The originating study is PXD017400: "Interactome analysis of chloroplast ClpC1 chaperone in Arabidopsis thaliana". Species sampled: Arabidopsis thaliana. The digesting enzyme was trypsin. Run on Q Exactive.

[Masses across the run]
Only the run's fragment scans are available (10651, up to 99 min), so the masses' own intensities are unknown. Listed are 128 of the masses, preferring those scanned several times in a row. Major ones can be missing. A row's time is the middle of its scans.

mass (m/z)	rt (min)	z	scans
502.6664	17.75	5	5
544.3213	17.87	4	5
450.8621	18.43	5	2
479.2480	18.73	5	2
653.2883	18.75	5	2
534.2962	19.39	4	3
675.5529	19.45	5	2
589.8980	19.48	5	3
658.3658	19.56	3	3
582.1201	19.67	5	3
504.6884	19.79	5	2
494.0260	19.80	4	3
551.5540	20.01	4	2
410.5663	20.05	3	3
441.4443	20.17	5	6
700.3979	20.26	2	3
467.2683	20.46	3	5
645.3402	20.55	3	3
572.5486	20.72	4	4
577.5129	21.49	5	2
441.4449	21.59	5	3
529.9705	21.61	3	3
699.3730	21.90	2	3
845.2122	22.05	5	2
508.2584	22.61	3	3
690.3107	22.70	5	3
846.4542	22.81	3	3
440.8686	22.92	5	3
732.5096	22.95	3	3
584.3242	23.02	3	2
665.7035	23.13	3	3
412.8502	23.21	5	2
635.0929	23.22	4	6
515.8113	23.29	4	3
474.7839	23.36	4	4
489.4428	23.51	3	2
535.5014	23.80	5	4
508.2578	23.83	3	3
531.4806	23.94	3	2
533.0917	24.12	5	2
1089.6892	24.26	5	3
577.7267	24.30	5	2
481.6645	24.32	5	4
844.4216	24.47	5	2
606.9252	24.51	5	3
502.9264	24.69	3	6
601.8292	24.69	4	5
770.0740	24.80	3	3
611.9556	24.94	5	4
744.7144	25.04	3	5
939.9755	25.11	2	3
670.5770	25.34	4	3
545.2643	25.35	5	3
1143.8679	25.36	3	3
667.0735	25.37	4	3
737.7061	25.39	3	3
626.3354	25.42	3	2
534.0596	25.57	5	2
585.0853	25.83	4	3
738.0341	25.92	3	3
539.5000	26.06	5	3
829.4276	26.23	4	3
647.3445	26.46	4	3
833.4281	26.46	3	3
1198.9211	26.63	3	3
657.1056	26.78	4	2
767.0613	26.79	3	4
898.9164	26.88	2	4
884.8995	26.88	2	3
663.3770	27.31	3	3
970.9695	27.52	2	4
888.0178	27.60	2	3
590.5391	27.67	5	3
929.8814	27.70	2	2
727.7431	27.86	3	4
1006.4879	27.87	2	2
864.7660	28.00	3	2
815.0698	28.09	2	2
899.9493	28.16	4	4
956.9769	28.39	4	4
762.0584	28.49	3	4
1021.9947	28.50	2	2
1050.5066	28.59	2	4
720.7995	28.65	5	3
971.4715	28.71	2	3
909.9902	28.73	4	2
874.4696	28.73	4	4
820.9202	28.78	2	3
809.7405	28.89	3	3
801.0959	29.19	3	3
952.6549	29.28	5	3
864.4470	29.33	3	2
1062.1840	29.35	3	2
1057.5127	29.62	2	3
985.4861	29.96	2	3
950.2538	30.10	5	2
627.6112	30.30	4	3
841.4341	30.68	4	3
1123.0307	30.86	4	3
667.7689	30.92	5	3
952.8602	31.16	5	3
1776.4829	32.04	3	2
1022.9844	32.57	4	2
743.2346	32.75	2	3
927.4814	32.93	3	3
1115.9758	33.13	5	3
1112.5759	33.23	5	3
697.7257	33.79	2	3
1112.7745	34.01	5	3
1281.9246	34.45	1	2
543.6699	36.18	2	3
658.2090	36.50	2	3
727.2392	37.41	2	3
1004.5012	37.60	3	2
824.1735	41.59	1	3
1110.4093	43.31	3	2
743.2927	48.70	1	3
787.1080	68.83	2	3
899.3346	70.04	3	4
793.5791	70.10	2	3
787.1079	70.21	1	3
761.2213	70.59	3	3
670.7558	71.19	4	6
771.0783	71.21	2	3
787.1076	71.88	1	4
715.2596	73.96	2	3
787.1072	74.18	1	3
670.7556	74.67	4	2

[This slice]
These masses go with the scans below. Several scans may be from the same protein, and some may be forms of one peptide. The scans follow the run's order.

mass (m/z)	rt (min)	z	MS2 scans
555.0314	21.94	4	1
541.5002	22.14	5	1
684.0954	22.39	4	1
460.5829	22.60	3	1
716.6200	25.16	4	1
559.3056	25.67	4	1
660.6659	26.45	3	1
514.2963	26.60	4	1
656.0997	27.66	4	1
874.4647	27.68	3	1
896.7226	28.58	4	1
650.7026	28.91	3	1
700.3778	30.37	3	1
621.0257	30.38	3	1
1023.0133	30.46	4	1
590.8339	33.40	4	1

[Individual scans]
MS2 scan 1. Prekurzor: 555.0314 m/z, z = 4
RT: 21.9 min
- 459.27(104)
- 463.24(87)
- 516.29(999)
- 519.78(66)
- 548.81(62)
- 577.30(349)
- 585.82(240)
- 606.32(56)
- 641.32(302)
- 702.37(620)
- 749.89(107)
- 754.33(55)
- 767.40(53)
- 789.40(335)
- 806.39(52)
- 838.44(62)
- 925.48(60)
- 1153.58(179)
Matched peaks: y4 at 459.27, y5 +G at 516.29, y6 +W at 702.37, y7 +S at 789.40, b7 at 767.40, b8 +A at 838.44, b9 +S at 925.48, b9 2+ at 463.24, b10 2+ +I at 519.78, b11 +D at 1153.58, b11 2+ at 577.30, b12 2+ +Q at 641.32
What it could be:
  LTGKHETASIDQFSWGVANR | 99%
Protein: Glutamine synthetase, chloroplastic/mitochondrial (GLN2, Q43127)

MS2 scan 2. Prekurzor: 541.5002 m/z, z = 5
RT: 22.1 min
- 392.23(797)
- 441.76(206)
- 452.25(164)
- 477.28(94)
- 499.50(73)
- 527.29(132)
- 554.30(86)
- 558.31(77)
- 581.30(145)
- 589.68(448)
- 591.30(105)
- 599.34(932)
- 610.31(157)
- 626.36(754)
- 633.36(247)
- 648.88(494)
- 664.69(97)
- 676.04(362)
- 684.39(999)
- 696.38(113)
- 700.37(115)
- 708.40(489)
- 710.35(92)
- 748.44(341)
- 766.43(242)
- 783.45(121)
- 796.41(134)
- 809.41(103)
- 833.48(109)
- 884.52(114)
Matched peaks: y7 at 783.45, y7 2+ at 392.23, y8 2+ +V at 441.76, y11 2+ +DSL at 599.34, y12 2+ +V at 648.88, y13 2+ +A at 684.39, y14 2+ +K at 748.44, y16 2+ +GL at 833.48, y17 3+ +T at 589.68, y19 3+ +MQ at 676.04, y20 3+ +P at 708.40, b5 at 581.30, b7 +PM at 809.41, y7-NH3 at 766.43
What it could be:
  KSVHEPMQTGLKAVDSLVPIGRGQR | 90%
Protein: ATP synthase subunit alpha, mitochondrial (ATPA, P92549)

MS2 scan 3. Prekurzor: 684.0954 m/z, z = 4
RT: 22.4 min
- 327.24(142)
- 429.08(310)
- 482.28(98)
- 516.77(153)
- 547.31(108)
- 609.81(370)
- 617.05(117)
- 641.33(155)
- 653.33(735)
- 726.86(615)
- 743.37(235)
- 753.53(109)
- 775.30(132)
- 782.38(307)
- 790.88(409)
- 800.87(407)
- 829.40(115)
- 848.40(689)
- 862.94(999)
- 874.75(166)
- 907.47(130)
Matched peaks: y10 2+ at 516.77, y11 2+ +W at 609.81, y12 2+ +S at 653.33, y13 2+ +F at 726.86, y14 2+ +Q at 790.88, y15 2+ +D at 848.40, b12 2+ at 641.33, y14-NH3 2+ at 782.38, b9-H2O at 907.47
What it could be:
  LTGKHETASIDQFSWGVANRGCSIR | 90%
Protein: Glutamine synthetase, chloroplastic/mitochondrial (GLN2, Q43127)

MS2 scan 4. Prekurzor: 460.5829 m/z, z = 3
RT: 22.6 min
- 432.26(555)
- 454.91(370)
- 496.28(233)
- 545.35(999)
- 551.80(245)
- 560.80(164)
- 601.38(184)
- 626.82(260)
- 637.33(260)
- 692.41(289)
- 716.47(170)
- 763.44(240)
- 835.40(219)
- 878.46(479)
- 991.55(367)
Matched peaks: y3 +KER at 432.26, y5 +FL at 692.41, y6 +A at 763.44, y7 +D at 878.46, y8 +L at 991.55, y8 2+ at 496.28, y9 2+ +E at 560.80, b7 at 835.40, y9-H2O 2+ at 551.80, precursor-NH3 3+ at 454.91
What it could be:
  KMELDAFLKER | 99%
Protein: ATP synthase subunit alpha, mitochondrial (ATPA, P92549)

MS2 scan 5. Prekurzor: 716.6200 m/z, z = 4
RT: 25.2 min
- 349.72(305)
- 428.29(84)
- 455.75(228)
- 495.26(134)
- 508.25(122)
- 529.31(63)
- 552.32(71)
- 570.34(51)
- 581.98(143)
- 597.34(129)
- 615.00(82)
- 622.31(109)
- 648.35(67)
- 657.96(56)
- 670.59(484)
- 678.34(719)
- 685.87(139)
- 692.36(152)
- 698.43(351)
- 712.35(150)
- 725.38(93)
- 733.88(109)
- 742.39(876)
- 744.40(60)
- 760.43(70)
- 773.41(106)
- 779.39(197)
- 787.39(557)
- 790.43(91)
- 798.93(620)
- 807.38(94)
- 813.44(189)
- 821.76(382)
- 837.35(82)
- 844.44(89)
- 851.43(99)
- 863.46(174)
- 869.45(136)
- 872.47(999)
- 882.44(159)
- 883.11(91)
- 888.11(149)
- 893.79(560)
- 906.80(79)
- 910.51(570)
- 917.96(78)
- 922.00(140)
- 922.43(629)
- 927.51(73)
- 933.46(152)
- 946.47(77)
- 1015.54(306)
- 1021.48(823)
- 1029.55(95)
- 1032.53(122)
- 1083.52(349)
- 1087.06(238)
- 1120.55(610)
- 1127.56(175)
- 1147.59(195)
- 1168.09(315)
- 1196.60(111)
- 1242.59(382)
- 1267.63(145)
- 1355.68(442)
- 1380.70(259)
Matched peaks: y4 at 428.29, y6 +NR at 698.43, y6 2+ at 349.72, y7 +D at 813.44, y8 +P at 910.51, y8 2+ at 455.75, y10 +CN at 1127.56, y11 +D at 1242.59, y12 +L at 1355.68, y12 2+ at 678.34, y13 2+ +K at 742.39, y13 3+ at 495.26, y14 2+ +L at 798.93, y15 2+ +F at 872.47, y15 3+ at 581.98, y16 2+ +V at 922.00, y16 3+ at 615.00, y20 2+ at 1168.09, y21 3+ +K at 821.76, y23 3+ +SE at 893.79, b5 at 529.31, b6 +Y at 692.36, b7 +D at 807.38, b8 +D at 922.43, b9 +V at 1021.48, b10 +V at 1120.55, b11 +F at 1267.63, b12 +L at 1380.70, b19 2+ at 1083.52, y13-NH3 2+ at 733.88, y14-NH3 2+ at 790.43, y15-H2O 2+ at 863.46, a7 at 779.39, precursor-NH3 4+ at 712.35
What it could be:
  ALSEKYDDVVFLKLDCNPDNRPLAK | 99%
Protein: Thioredoxin F1, chloroplastic (At3g02730, Q9XFH8)

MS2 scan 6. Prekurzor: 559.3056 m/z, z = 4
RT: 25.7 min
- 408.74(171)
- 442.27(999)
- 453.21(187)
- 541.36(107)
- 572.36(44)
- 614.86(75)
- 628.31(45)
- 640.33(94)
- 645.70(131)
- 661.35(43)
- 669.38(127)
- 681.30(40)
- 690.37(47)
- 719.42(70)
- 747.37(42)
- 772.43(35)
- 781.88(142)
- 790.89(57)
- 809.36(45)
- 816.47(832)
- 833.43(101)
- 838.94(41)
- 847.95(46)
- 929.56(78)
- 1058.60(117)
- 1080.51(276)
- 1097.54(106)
Matched peaks: y4 at 442.27, b4 at 453.21, b6 +PM at 681.30, b7 +Q at 809.36, b10 +TGL at 1080.51, b12 2+ +KA at 640.33, b14 2+ +VD at 747.37, b15 2+ +S at 790.89, b15-H2O 2+ at 781.88, PMQTGL internal at 628.31
What it could be:
  SVHEPMQTGLKAVDSLVPIGR | 90%
Protein: ATP synthase subunit alpha, mitochondrial (ATPA, P92549)

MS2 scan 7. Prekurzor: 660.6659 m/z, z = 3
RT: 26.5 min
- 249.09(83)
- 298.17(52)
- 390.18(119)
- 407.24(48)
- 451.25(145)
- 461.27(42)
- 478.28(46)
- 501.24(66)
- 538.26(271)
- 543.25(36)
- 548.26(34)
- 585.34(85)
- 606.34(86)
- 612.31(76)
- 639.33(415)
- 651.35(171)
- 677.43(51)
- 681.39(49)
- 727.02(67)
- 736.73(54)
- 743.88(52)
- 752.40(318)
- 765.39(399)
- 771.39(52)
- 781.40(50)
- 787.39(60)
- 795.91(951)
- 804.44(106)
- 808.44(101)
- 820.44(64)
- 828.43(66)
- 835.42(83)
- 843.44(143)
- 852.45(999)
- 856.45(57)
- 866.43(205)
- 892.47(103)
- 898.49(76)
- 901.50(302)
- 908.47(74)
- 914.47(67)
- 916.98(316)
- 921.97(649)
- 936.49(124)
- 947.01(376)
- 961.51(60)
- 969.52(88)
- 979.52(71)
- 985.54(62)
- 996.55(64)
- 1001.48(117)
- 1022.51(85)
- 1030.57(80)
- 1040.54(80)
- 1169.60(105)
Matched peaks: y4 at 538.26, y5 +L at 651.35, y6 +N at 765.39, y7 +T at 866.43, y8 +L at 979.52, y13 2+ at 752.40, y14 2+ +S at 795.91, y15 2+ +L at 852.45, y16 2+ +E at 916.98, b3 +M[+15.9949]EL at 390.18, b9 at 1001.48, b9 2+ at 501.24, y8-H2O at 961.51, y13-NH3 2+ at 743.88, y14-NH3 2+ at 787.39, y15-H2O 2+ at 843.44, y16-NH3 2+ at 908.47, a2 at 249.09, precursor-CH4SO 3+ at 639.33
What it could be:
  M[+15.9949]ELSPRAAELTNLFESR | 99%
Protein: ATP synthase subunit alpha, mitochondrial (ATPA, P92549)

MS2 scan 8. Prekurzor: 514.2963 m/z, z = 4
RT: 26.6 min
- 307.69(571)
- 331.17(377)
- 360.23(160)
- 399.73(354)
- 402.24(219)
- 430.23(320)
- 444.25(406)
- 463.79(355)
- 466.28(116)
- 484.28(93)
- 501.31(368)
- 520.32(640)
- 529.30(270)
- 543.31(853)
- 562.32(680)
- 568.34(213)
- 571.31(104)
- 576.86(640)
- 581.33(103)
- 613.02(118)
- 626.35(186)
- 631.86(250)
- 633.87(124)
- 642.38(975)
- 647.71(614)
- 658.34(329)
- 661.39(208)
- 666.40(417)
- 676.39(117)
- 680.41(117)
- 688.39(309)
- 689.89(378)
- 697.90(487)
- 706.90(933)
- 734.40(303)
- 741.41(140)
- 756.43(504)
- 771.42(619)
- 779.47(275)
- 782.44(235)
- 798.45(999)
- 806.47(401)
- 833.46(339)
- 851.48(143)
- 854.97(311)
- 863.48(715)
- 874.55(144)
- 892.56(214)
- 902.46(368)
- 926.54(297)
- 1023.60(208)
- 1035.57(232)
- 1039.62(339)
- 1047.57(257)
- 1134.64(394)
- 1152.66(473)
Matched peaks: y3 +VKN at 360.23, y5 +TT at 562.32, y6 +V at 661.39, y7 +H at 798.45, y7 2+ at 399.73, y8 +K at 926.54, y9 +L at 1039.62, y9 2+ at 520.32, y10 2+ +L at 576.86, y12 2+ +EM at 706.90, y13 2+ +V at 756.43, y15 2+ +DV at 863.48, y17 3+ +SK at 647.71, b4 at 444.25, b5 +V at 543.31, b6 +V at 642.38, b7 +E at 771.42, b8 +M at 902.46, y10-NH3 2+ at 568.34, y11-NH3 2+ at 633.87, y12-H2O 2+ at 697.90, y15-NH3 2+ at 854.97, b12-H2O 2+ at 688.39, SKDV internal at 430.23
What it could be:
  ISKDVVEMLLKHVTTVKN | 99%
Protein: V-type proton ATPase subunit G1 (VHA-G1, O82628)

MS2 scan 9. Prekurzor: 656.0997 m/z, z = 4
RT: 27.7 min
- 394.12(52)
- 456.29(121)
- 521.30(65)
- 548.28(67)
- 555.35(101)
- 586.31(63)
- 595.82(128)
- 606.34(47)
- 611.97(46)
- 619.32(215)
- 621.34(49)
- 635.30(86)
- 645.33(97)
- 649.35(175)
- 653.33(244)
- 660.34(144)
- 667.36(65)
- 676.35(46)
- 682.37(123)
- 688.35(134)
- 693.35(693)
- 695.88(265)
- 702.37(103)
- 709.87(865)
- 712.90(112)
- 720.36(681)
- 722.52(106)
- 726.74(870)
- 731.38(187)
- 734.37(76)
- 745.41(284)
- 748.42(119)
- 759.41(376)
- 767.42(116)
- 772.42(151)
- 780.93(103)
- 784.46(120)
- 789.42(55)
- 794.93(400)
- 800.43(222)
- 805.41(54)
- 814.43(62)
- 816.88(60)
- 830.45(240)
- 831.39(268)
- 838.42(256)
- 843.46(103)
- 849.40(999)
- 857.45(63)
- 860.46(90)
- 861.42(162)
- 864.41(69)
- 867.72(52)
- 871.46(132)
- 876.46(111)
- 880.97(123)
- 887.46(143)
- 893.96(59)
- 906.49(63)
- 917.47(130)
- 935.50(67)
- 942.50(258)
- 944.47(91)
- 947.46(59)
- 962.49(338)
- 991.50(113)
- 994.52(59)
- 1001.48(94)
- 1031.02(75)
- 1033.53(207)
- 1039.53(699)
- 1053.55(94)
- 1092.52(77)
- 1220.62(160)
Matched peaks: y6 at 548.28, y7 +A at 619.32, y8 +T at 720.36, y9 +E at 849.40, y10 +I at 962.49, y11 +A at 1033.53, b4 at 456.29, b5 +V at 555.35, b8 +TGA at 784.46, b11 2+ +KYD at 595.82, b12 2+ +D at 653.33, b13 2+ +L at 709.87, b14 2+ +V at 759.41, b15 2+ +A at 794.93, b16 2+ +A at 830.45, y8-H2O at 702.37, y9-H2O at 831.39, y10-H2O at 944.47, b8-NH3 at 767.42, b18-H2O 2+ at 942.50, YDD internal at 394.12
What it could be:
  VVKEVTGAKYDDLVAAIETARSAASG | 99%
Protein: Thioredoxin F1, chloroplastic (At3g02730, Q9XFH8)

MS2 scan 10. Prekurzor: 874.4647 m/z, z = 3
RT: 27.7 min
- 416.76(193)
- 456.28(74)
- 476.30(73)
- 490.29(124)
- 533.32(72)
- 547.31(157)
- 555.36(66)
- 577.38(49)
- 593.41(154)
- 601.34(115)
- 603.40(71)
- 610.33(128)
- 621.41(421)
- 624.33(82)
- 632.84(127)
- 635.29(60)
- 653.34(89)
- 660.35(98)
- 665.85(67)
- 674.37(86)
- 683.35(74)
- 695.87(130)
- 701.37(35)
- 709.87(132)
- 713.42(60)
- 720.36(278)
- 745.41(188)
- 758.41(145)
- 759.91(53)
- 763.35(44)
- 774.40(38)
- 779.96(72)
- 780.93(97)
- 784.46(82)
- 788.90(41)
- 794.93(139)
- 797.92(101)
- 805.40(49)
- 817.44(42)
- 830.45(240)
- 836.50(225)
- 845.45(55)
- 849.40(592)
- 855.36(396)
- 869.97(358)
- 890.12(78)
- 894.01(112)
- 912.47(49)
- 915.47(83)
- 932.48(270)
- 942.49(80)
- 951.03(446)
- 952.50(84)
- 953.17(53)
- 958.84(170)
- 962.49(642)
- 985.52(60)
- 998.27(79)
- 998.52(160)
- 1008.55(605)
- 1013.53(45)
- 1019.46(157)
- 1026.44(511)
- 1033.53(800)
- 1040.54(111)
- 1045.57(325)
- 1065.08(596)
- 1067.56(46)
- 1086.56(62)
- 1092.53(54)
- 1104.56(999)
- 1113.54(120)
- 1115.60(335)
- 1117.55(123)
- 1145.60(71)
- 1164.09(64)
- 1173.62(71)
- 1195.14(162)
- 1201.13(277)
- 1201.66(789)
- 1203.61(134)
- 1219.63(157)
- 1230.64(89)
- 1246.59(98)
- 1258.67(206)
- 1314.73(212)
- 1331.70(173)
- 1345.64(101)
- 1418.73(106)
The same neutral mass as scan 9, in a different charge state and at about the same time. The peaks in common include scan 9's b12 2+, b13 2+, b15 2+, b16 2+, y8, y9, y10 and y11.
Matched peaks: y8 at 720.36, y9 +E at 849.40, y10 +I at 962.49, y11 +A at 1033.53, y12 +A at 1104.56, y13 +V at 1203.61, b4 at 456.28, b5 +V at 555.36, b7 +TG at 713.42, b8 +A at 784.46, b12 2+ at 653.34, b13 +L at 1418.73, b13 2+ at 709.87, b15 2+ +VA at 794.93, b16 2+ +A at 830.45, b21 2+ at 1115.60, y12-H2O at 1086.56, b11-NH3 at 1173.62, b13-NH3 2+ at 701.37, b18-H2O 2+ at 942.49
What it could be:
  VVKEVTGAKYDDLVAAIETARSAASG | 90%
Protein: Thioredoxin F1, chloroplastic (At3g02730, Q9XFH8)

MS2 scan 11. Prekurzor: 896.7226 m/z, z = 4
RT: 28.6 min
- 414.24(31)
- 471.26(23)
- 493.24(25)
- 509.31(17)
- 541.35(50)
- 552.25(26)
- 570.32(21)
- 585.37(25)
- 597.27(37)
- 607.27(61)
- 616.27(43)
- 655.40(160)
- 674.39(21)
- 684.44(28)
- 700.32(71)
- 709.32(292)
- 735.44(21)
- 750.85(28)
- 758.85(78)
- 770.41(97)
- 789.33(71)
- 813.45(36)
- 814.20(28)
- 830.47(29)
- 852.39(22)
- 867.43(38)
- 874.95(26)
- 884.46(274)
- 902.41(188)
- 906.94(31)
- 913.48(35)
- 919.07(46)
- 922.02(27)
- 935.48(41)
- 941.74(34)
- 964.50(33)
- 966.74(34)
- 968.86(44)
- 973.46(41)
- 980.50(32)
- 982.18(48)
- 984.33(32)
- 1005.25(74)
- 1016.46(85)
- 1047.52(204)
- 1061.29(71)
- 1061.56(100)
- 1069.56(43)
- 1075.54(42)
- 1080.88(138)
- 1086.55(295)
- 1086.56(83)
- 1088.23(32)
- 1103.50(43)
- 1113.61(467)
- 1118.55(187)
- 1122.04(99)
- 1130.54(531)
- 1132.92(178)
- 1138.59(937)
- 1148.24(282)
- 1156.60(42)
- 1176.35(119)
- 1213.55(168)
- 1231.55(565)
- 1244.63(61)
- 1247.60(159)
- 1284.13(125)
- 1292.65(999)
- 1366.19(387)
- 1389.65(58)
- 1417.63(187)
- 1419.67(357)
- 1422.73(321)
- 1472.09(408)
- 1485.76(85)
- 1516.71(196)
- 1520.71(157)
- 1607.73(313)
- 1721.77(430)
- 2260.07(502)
Matched peaks: y5 at 541.35, y7 +DN at 770.41, y8 +N at 884.46, y9 +Y at 1047.52, y10 +A at 1118.55, y11 +E at 1247.60, y14 +TGD at 1520.71, y15 +S at 1607.73, y16 +N at 1721.77, y21 at 2260.07, y21 2+ at 1130.54, y24 2+ +PKV at 1292.65, y25 2+ +F at 1366.19, y26 2+ +L at 1422.73, y30 3+ at 1086.56, y32 3+ +GV at 1138.59, y8-NH3 at 867.43, y16-H2O 2+ at 852.39, y18-NH3 2+ at 973.46, y21-NH3 2+ at 1122.04, y24-NH3 2+ at 1284.13, VNSI internal at 414.24
What it could be:
  AVGVNSIVLFPKVPEALKNSTGDEAYNDNGLVPR | 98%
Protein: Delta-aminolevulinic acid dehydratase 1, chloroplastic (HEMB1, Q9SFH9)

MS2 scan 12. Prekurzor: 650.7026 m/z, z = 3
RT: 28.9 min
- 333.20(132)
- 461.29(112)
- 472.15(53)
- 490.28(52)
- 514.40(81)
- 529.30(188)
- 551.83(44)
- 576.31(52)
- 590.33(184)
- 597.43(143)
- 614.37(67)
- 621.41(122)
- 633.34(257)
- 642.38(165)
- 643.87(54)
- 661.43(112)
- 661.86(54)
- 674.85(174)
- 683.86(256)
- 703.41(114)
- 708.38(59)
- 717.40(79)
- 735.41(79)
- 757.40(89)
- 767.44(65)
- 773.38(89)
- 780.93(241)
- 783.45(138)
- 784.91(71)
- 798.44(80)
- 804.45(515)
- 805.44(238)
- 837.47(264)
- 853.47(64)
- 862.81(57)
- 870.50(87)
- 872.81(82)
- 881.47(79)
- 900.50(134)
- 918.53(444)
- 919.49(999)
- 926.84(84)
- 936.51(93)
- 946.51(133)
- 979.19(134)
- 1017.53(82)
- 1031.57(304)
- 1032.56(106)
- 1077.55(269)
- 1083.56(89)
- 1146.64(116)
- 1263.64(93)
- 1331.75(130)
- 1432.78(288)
Matched peaks: y2 +WK at 333.20, y3 +K at 461.29, y4 +E at 590.33, y5 +I at 703.41, y6 +T at 804.45, y7 +D at 919.49, y8 +I at 1032.56, y12 at 1432.78, y13 2+ +K at 780.93, y14 2+ +I at 837.47, b7 at 805.44, b8 +L at 918.53, b10 +ID at 1146.64, y12-NH3 2+ at 708.38, b8-H2O at 900.50
What it could be:
  YLIKTGELIDTIEKWK | 99%
Protein: Large ribosomal subunit protein uL24c (RPL24, P92959)

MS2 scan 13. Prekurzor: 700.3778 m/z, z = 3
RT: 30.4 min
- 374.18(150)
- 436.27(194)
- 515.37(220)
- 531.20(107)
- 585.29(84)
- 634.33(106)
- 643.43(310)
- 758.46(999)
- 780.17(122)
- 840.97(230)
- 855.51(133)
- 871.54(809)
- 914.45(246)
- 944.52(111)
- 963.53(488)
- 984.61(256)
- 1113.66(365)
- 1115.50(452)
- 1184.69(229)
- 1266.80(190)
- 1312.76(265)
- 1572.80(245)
Matched peaks: y4 at 515.37, y5 +Q at 643.43, y6 +D at 758.46, y7 +I at 871.54, y7 2+ at 436.27, y8 +I at 984.61, y9 +E at 1113.66, y10 +A at 1184.69, y11 +Q at 1312.76, y16 2+ at 963.53, b9 at 1115.50, y14-NH3 2+ at 840.97
What it could be:
  [+42.0106]-MDIEQKQAEIIDQLVKR | 99%
Protein: COP9 signalosome complex subunit 7 (CSN7, Q94JU3)

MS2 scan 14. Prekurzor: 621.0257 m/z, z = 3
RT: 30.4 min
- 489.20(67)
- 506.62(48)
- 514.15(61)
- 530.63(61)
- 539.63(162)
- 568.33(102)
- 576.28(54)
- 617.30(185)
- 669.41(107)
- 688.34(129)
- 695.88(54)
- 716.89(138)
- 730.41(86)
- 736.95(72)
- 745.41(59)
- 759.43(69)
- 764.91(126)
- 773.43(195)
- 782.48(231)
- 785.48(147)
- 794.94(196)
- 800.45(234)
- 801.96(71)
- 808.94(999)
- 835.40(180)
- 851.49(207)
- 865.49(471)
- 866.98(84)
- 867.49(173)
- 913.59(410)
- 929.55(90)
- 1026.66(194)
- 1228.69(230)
Relative to scan 4, the neutral mass is about 481.33 Da heavier. Shared peaks include scan 4's b7. Shifted by that mass, divided by the ion's charge: scan 4's y3 to 913.59 (y8 here), y8 2+ to 736.95 (y13 2+ here).
Matched peaks: y7 at 785.48, y8 +K at 913.59, y9 +L at 1026.66, y13 2+ at 736.95, y15 2+ +ME at 866.98, b5 at 617.30, b6 +A at 688.34, b7 +F at 835.40, b12 2+ at 716.89, b13 2+ +L at 773.43, b14 2+ +A at 808.94, b15 2+ +L at 865.49, b13-NH3 2+ at 764.91, b14-NH3 2+ at 800.45, MELD internal at 489.20
What it could be:
  KMELDAFLKERALALI | 99%
Protein: ATP synthase subunit alpha, mitochondrial (ATPA, P92549)

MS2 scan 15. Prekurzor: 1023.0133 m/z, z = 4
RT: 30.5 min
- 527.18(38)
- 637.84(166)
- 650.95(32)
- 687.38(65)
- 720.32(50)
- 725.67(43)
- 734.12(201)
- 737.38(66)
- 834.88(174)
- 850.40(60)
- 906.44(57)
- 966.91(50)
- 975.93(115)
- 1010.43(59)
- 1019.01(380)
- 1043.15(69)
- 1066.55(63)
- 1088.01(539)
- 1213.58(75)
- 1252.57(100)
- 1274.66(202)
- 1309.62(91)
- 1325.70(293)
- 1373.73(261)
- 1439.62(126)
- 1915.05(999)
Matched peaks: y7 at 850.40, y9 +GC at 1010.43, y20 2+ at 1088.01, y20 3+ at 725.67, y23 2+ +TLD at 1252.57, b11 at 1274.66, b11 2+ at 637.84, b12 +V at 1373.73, b12 2+ at 687.38, b17 at 1915.05, y18-NH3 2+ at 966.91
What it could be:
  YLLERITEQAGVVLTLDPKPIEGDWNGAGCHTNYSTK | 60%
Protein: Glutamine synthetase, chloroplastic/mitochondrial (GLN2, Q43127), if the peptide is right

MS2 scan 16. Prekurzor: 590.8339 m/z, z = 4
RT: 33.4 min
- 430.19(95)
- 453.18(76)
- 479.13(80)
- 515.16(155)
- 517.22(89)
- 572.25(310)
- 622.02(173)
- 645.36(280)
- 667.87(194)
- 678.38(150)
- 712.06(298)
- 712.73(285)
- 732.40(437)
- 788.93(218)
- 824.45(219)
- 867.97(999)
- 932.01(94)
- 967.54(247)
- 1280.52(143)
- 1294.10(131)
Matched peaks: y12 2+ at 667.87, y13 2+ +E at 732.40, y14 2+ +L at 788.93, y15 2+ +A at 824.45, y16 2+ +S at 867.97, y17 2+ +K at 932.01, y18 2+ +A at 967.54, y18 3+ at 645.36, y19 3+ +V at 678.38, y20 3+ +T at 712.06
What it could be:
  [+42.0106]-ALTVAKSALEAIREKGLGGFMR | 85%
  ALTVAK[+42.0106]SALEAIREKGLGGFMR | 5%
The doubt is over which residue is modified.
Protein: Probable NADH dehydrogenase [ubiquinone] 1 alpha subcomplex subunit 12 (At3g03100, Q9M9M9)

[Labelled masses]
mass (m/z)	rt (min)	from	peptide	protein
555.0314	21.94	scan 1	LTGKHETASIDQFSWGVANR	GLN2
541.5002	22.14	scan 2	KSVHEPMQTGLKAVDSLVPIGRGQR	ATPA
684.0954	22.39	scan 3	LTGKHETASIDQFSWGVANRGCSIR	GLN2
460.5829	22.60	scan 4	KMELDAFLKER	ATPA
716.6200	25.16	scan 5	ALSEKYDDVVFLKLDCNPDNRPLAK	At3g02730
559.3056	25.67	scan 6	SVHEPMQTGLKAVDSLVPIGR	ATPA
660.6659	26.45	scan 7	M[+15.9949]ELSPRAAELTNLFESR	ATPA
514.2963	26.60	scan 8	ISKDVVEMLLKHVTTVKN	VHA-G1
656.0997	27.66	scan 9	VVKEVTGAKYDDLVAAIETARSAASG	At3g02730
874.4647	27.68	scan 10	VVKEVTGAKYDDLVAAIETARSAASG	At3g02730
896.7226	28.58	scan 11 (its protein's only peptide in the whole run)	AVGVNSIVLFPKVPEALKNSTGDEAYNDNGLVPR	HEMB1 (rests on one peptide)
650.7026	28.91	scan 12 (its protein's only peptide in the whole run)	YLIKTGELIDTIEKWK	RPL24 (rests on one peptide)
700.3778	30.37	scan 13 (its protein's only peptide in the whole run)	[+42.0106]-MDIEQKQAEIIDQLVKR	CSN7 (rests on one peptide)
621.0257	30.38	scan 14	KMELDAFLKERALALI	ATPA
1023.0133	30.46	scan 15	YLLERITEQAGVVLTLDPKPIEGDWNGAGCHTNYSTK (uncertain)	GLN2, if the peptide is right
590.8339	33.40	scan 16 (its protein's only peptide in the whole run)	[+42.0106]-ALTVAKSALEAIREKGLGGFMR (site uncertain)	At3g03100 (rests on one peptide)

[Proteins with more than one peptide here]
- Scans 1 and 3: 2 peptides of Glutamine synthetase, chloroplastic/mitochondrial (GLN2, Q43127). These scans cover residues 350-374 of its 430 residues. Scan 15 may belong here too.
- Scans 2, 4, 6, 7 and 14: 5 peptides of ATP synthase subunit alpha, mitochondrial (ATPA, P92549). These scans cover residues 1-17, 142-166 and 492-507 of its 507 residues.
- Scans 5, 9 and 10: 2 peptides of Thioredoxin F1, chloroplastic (At3g02730, Q9XFH8). These scans cover residues 111-135 and 153-178 of its 178 residues.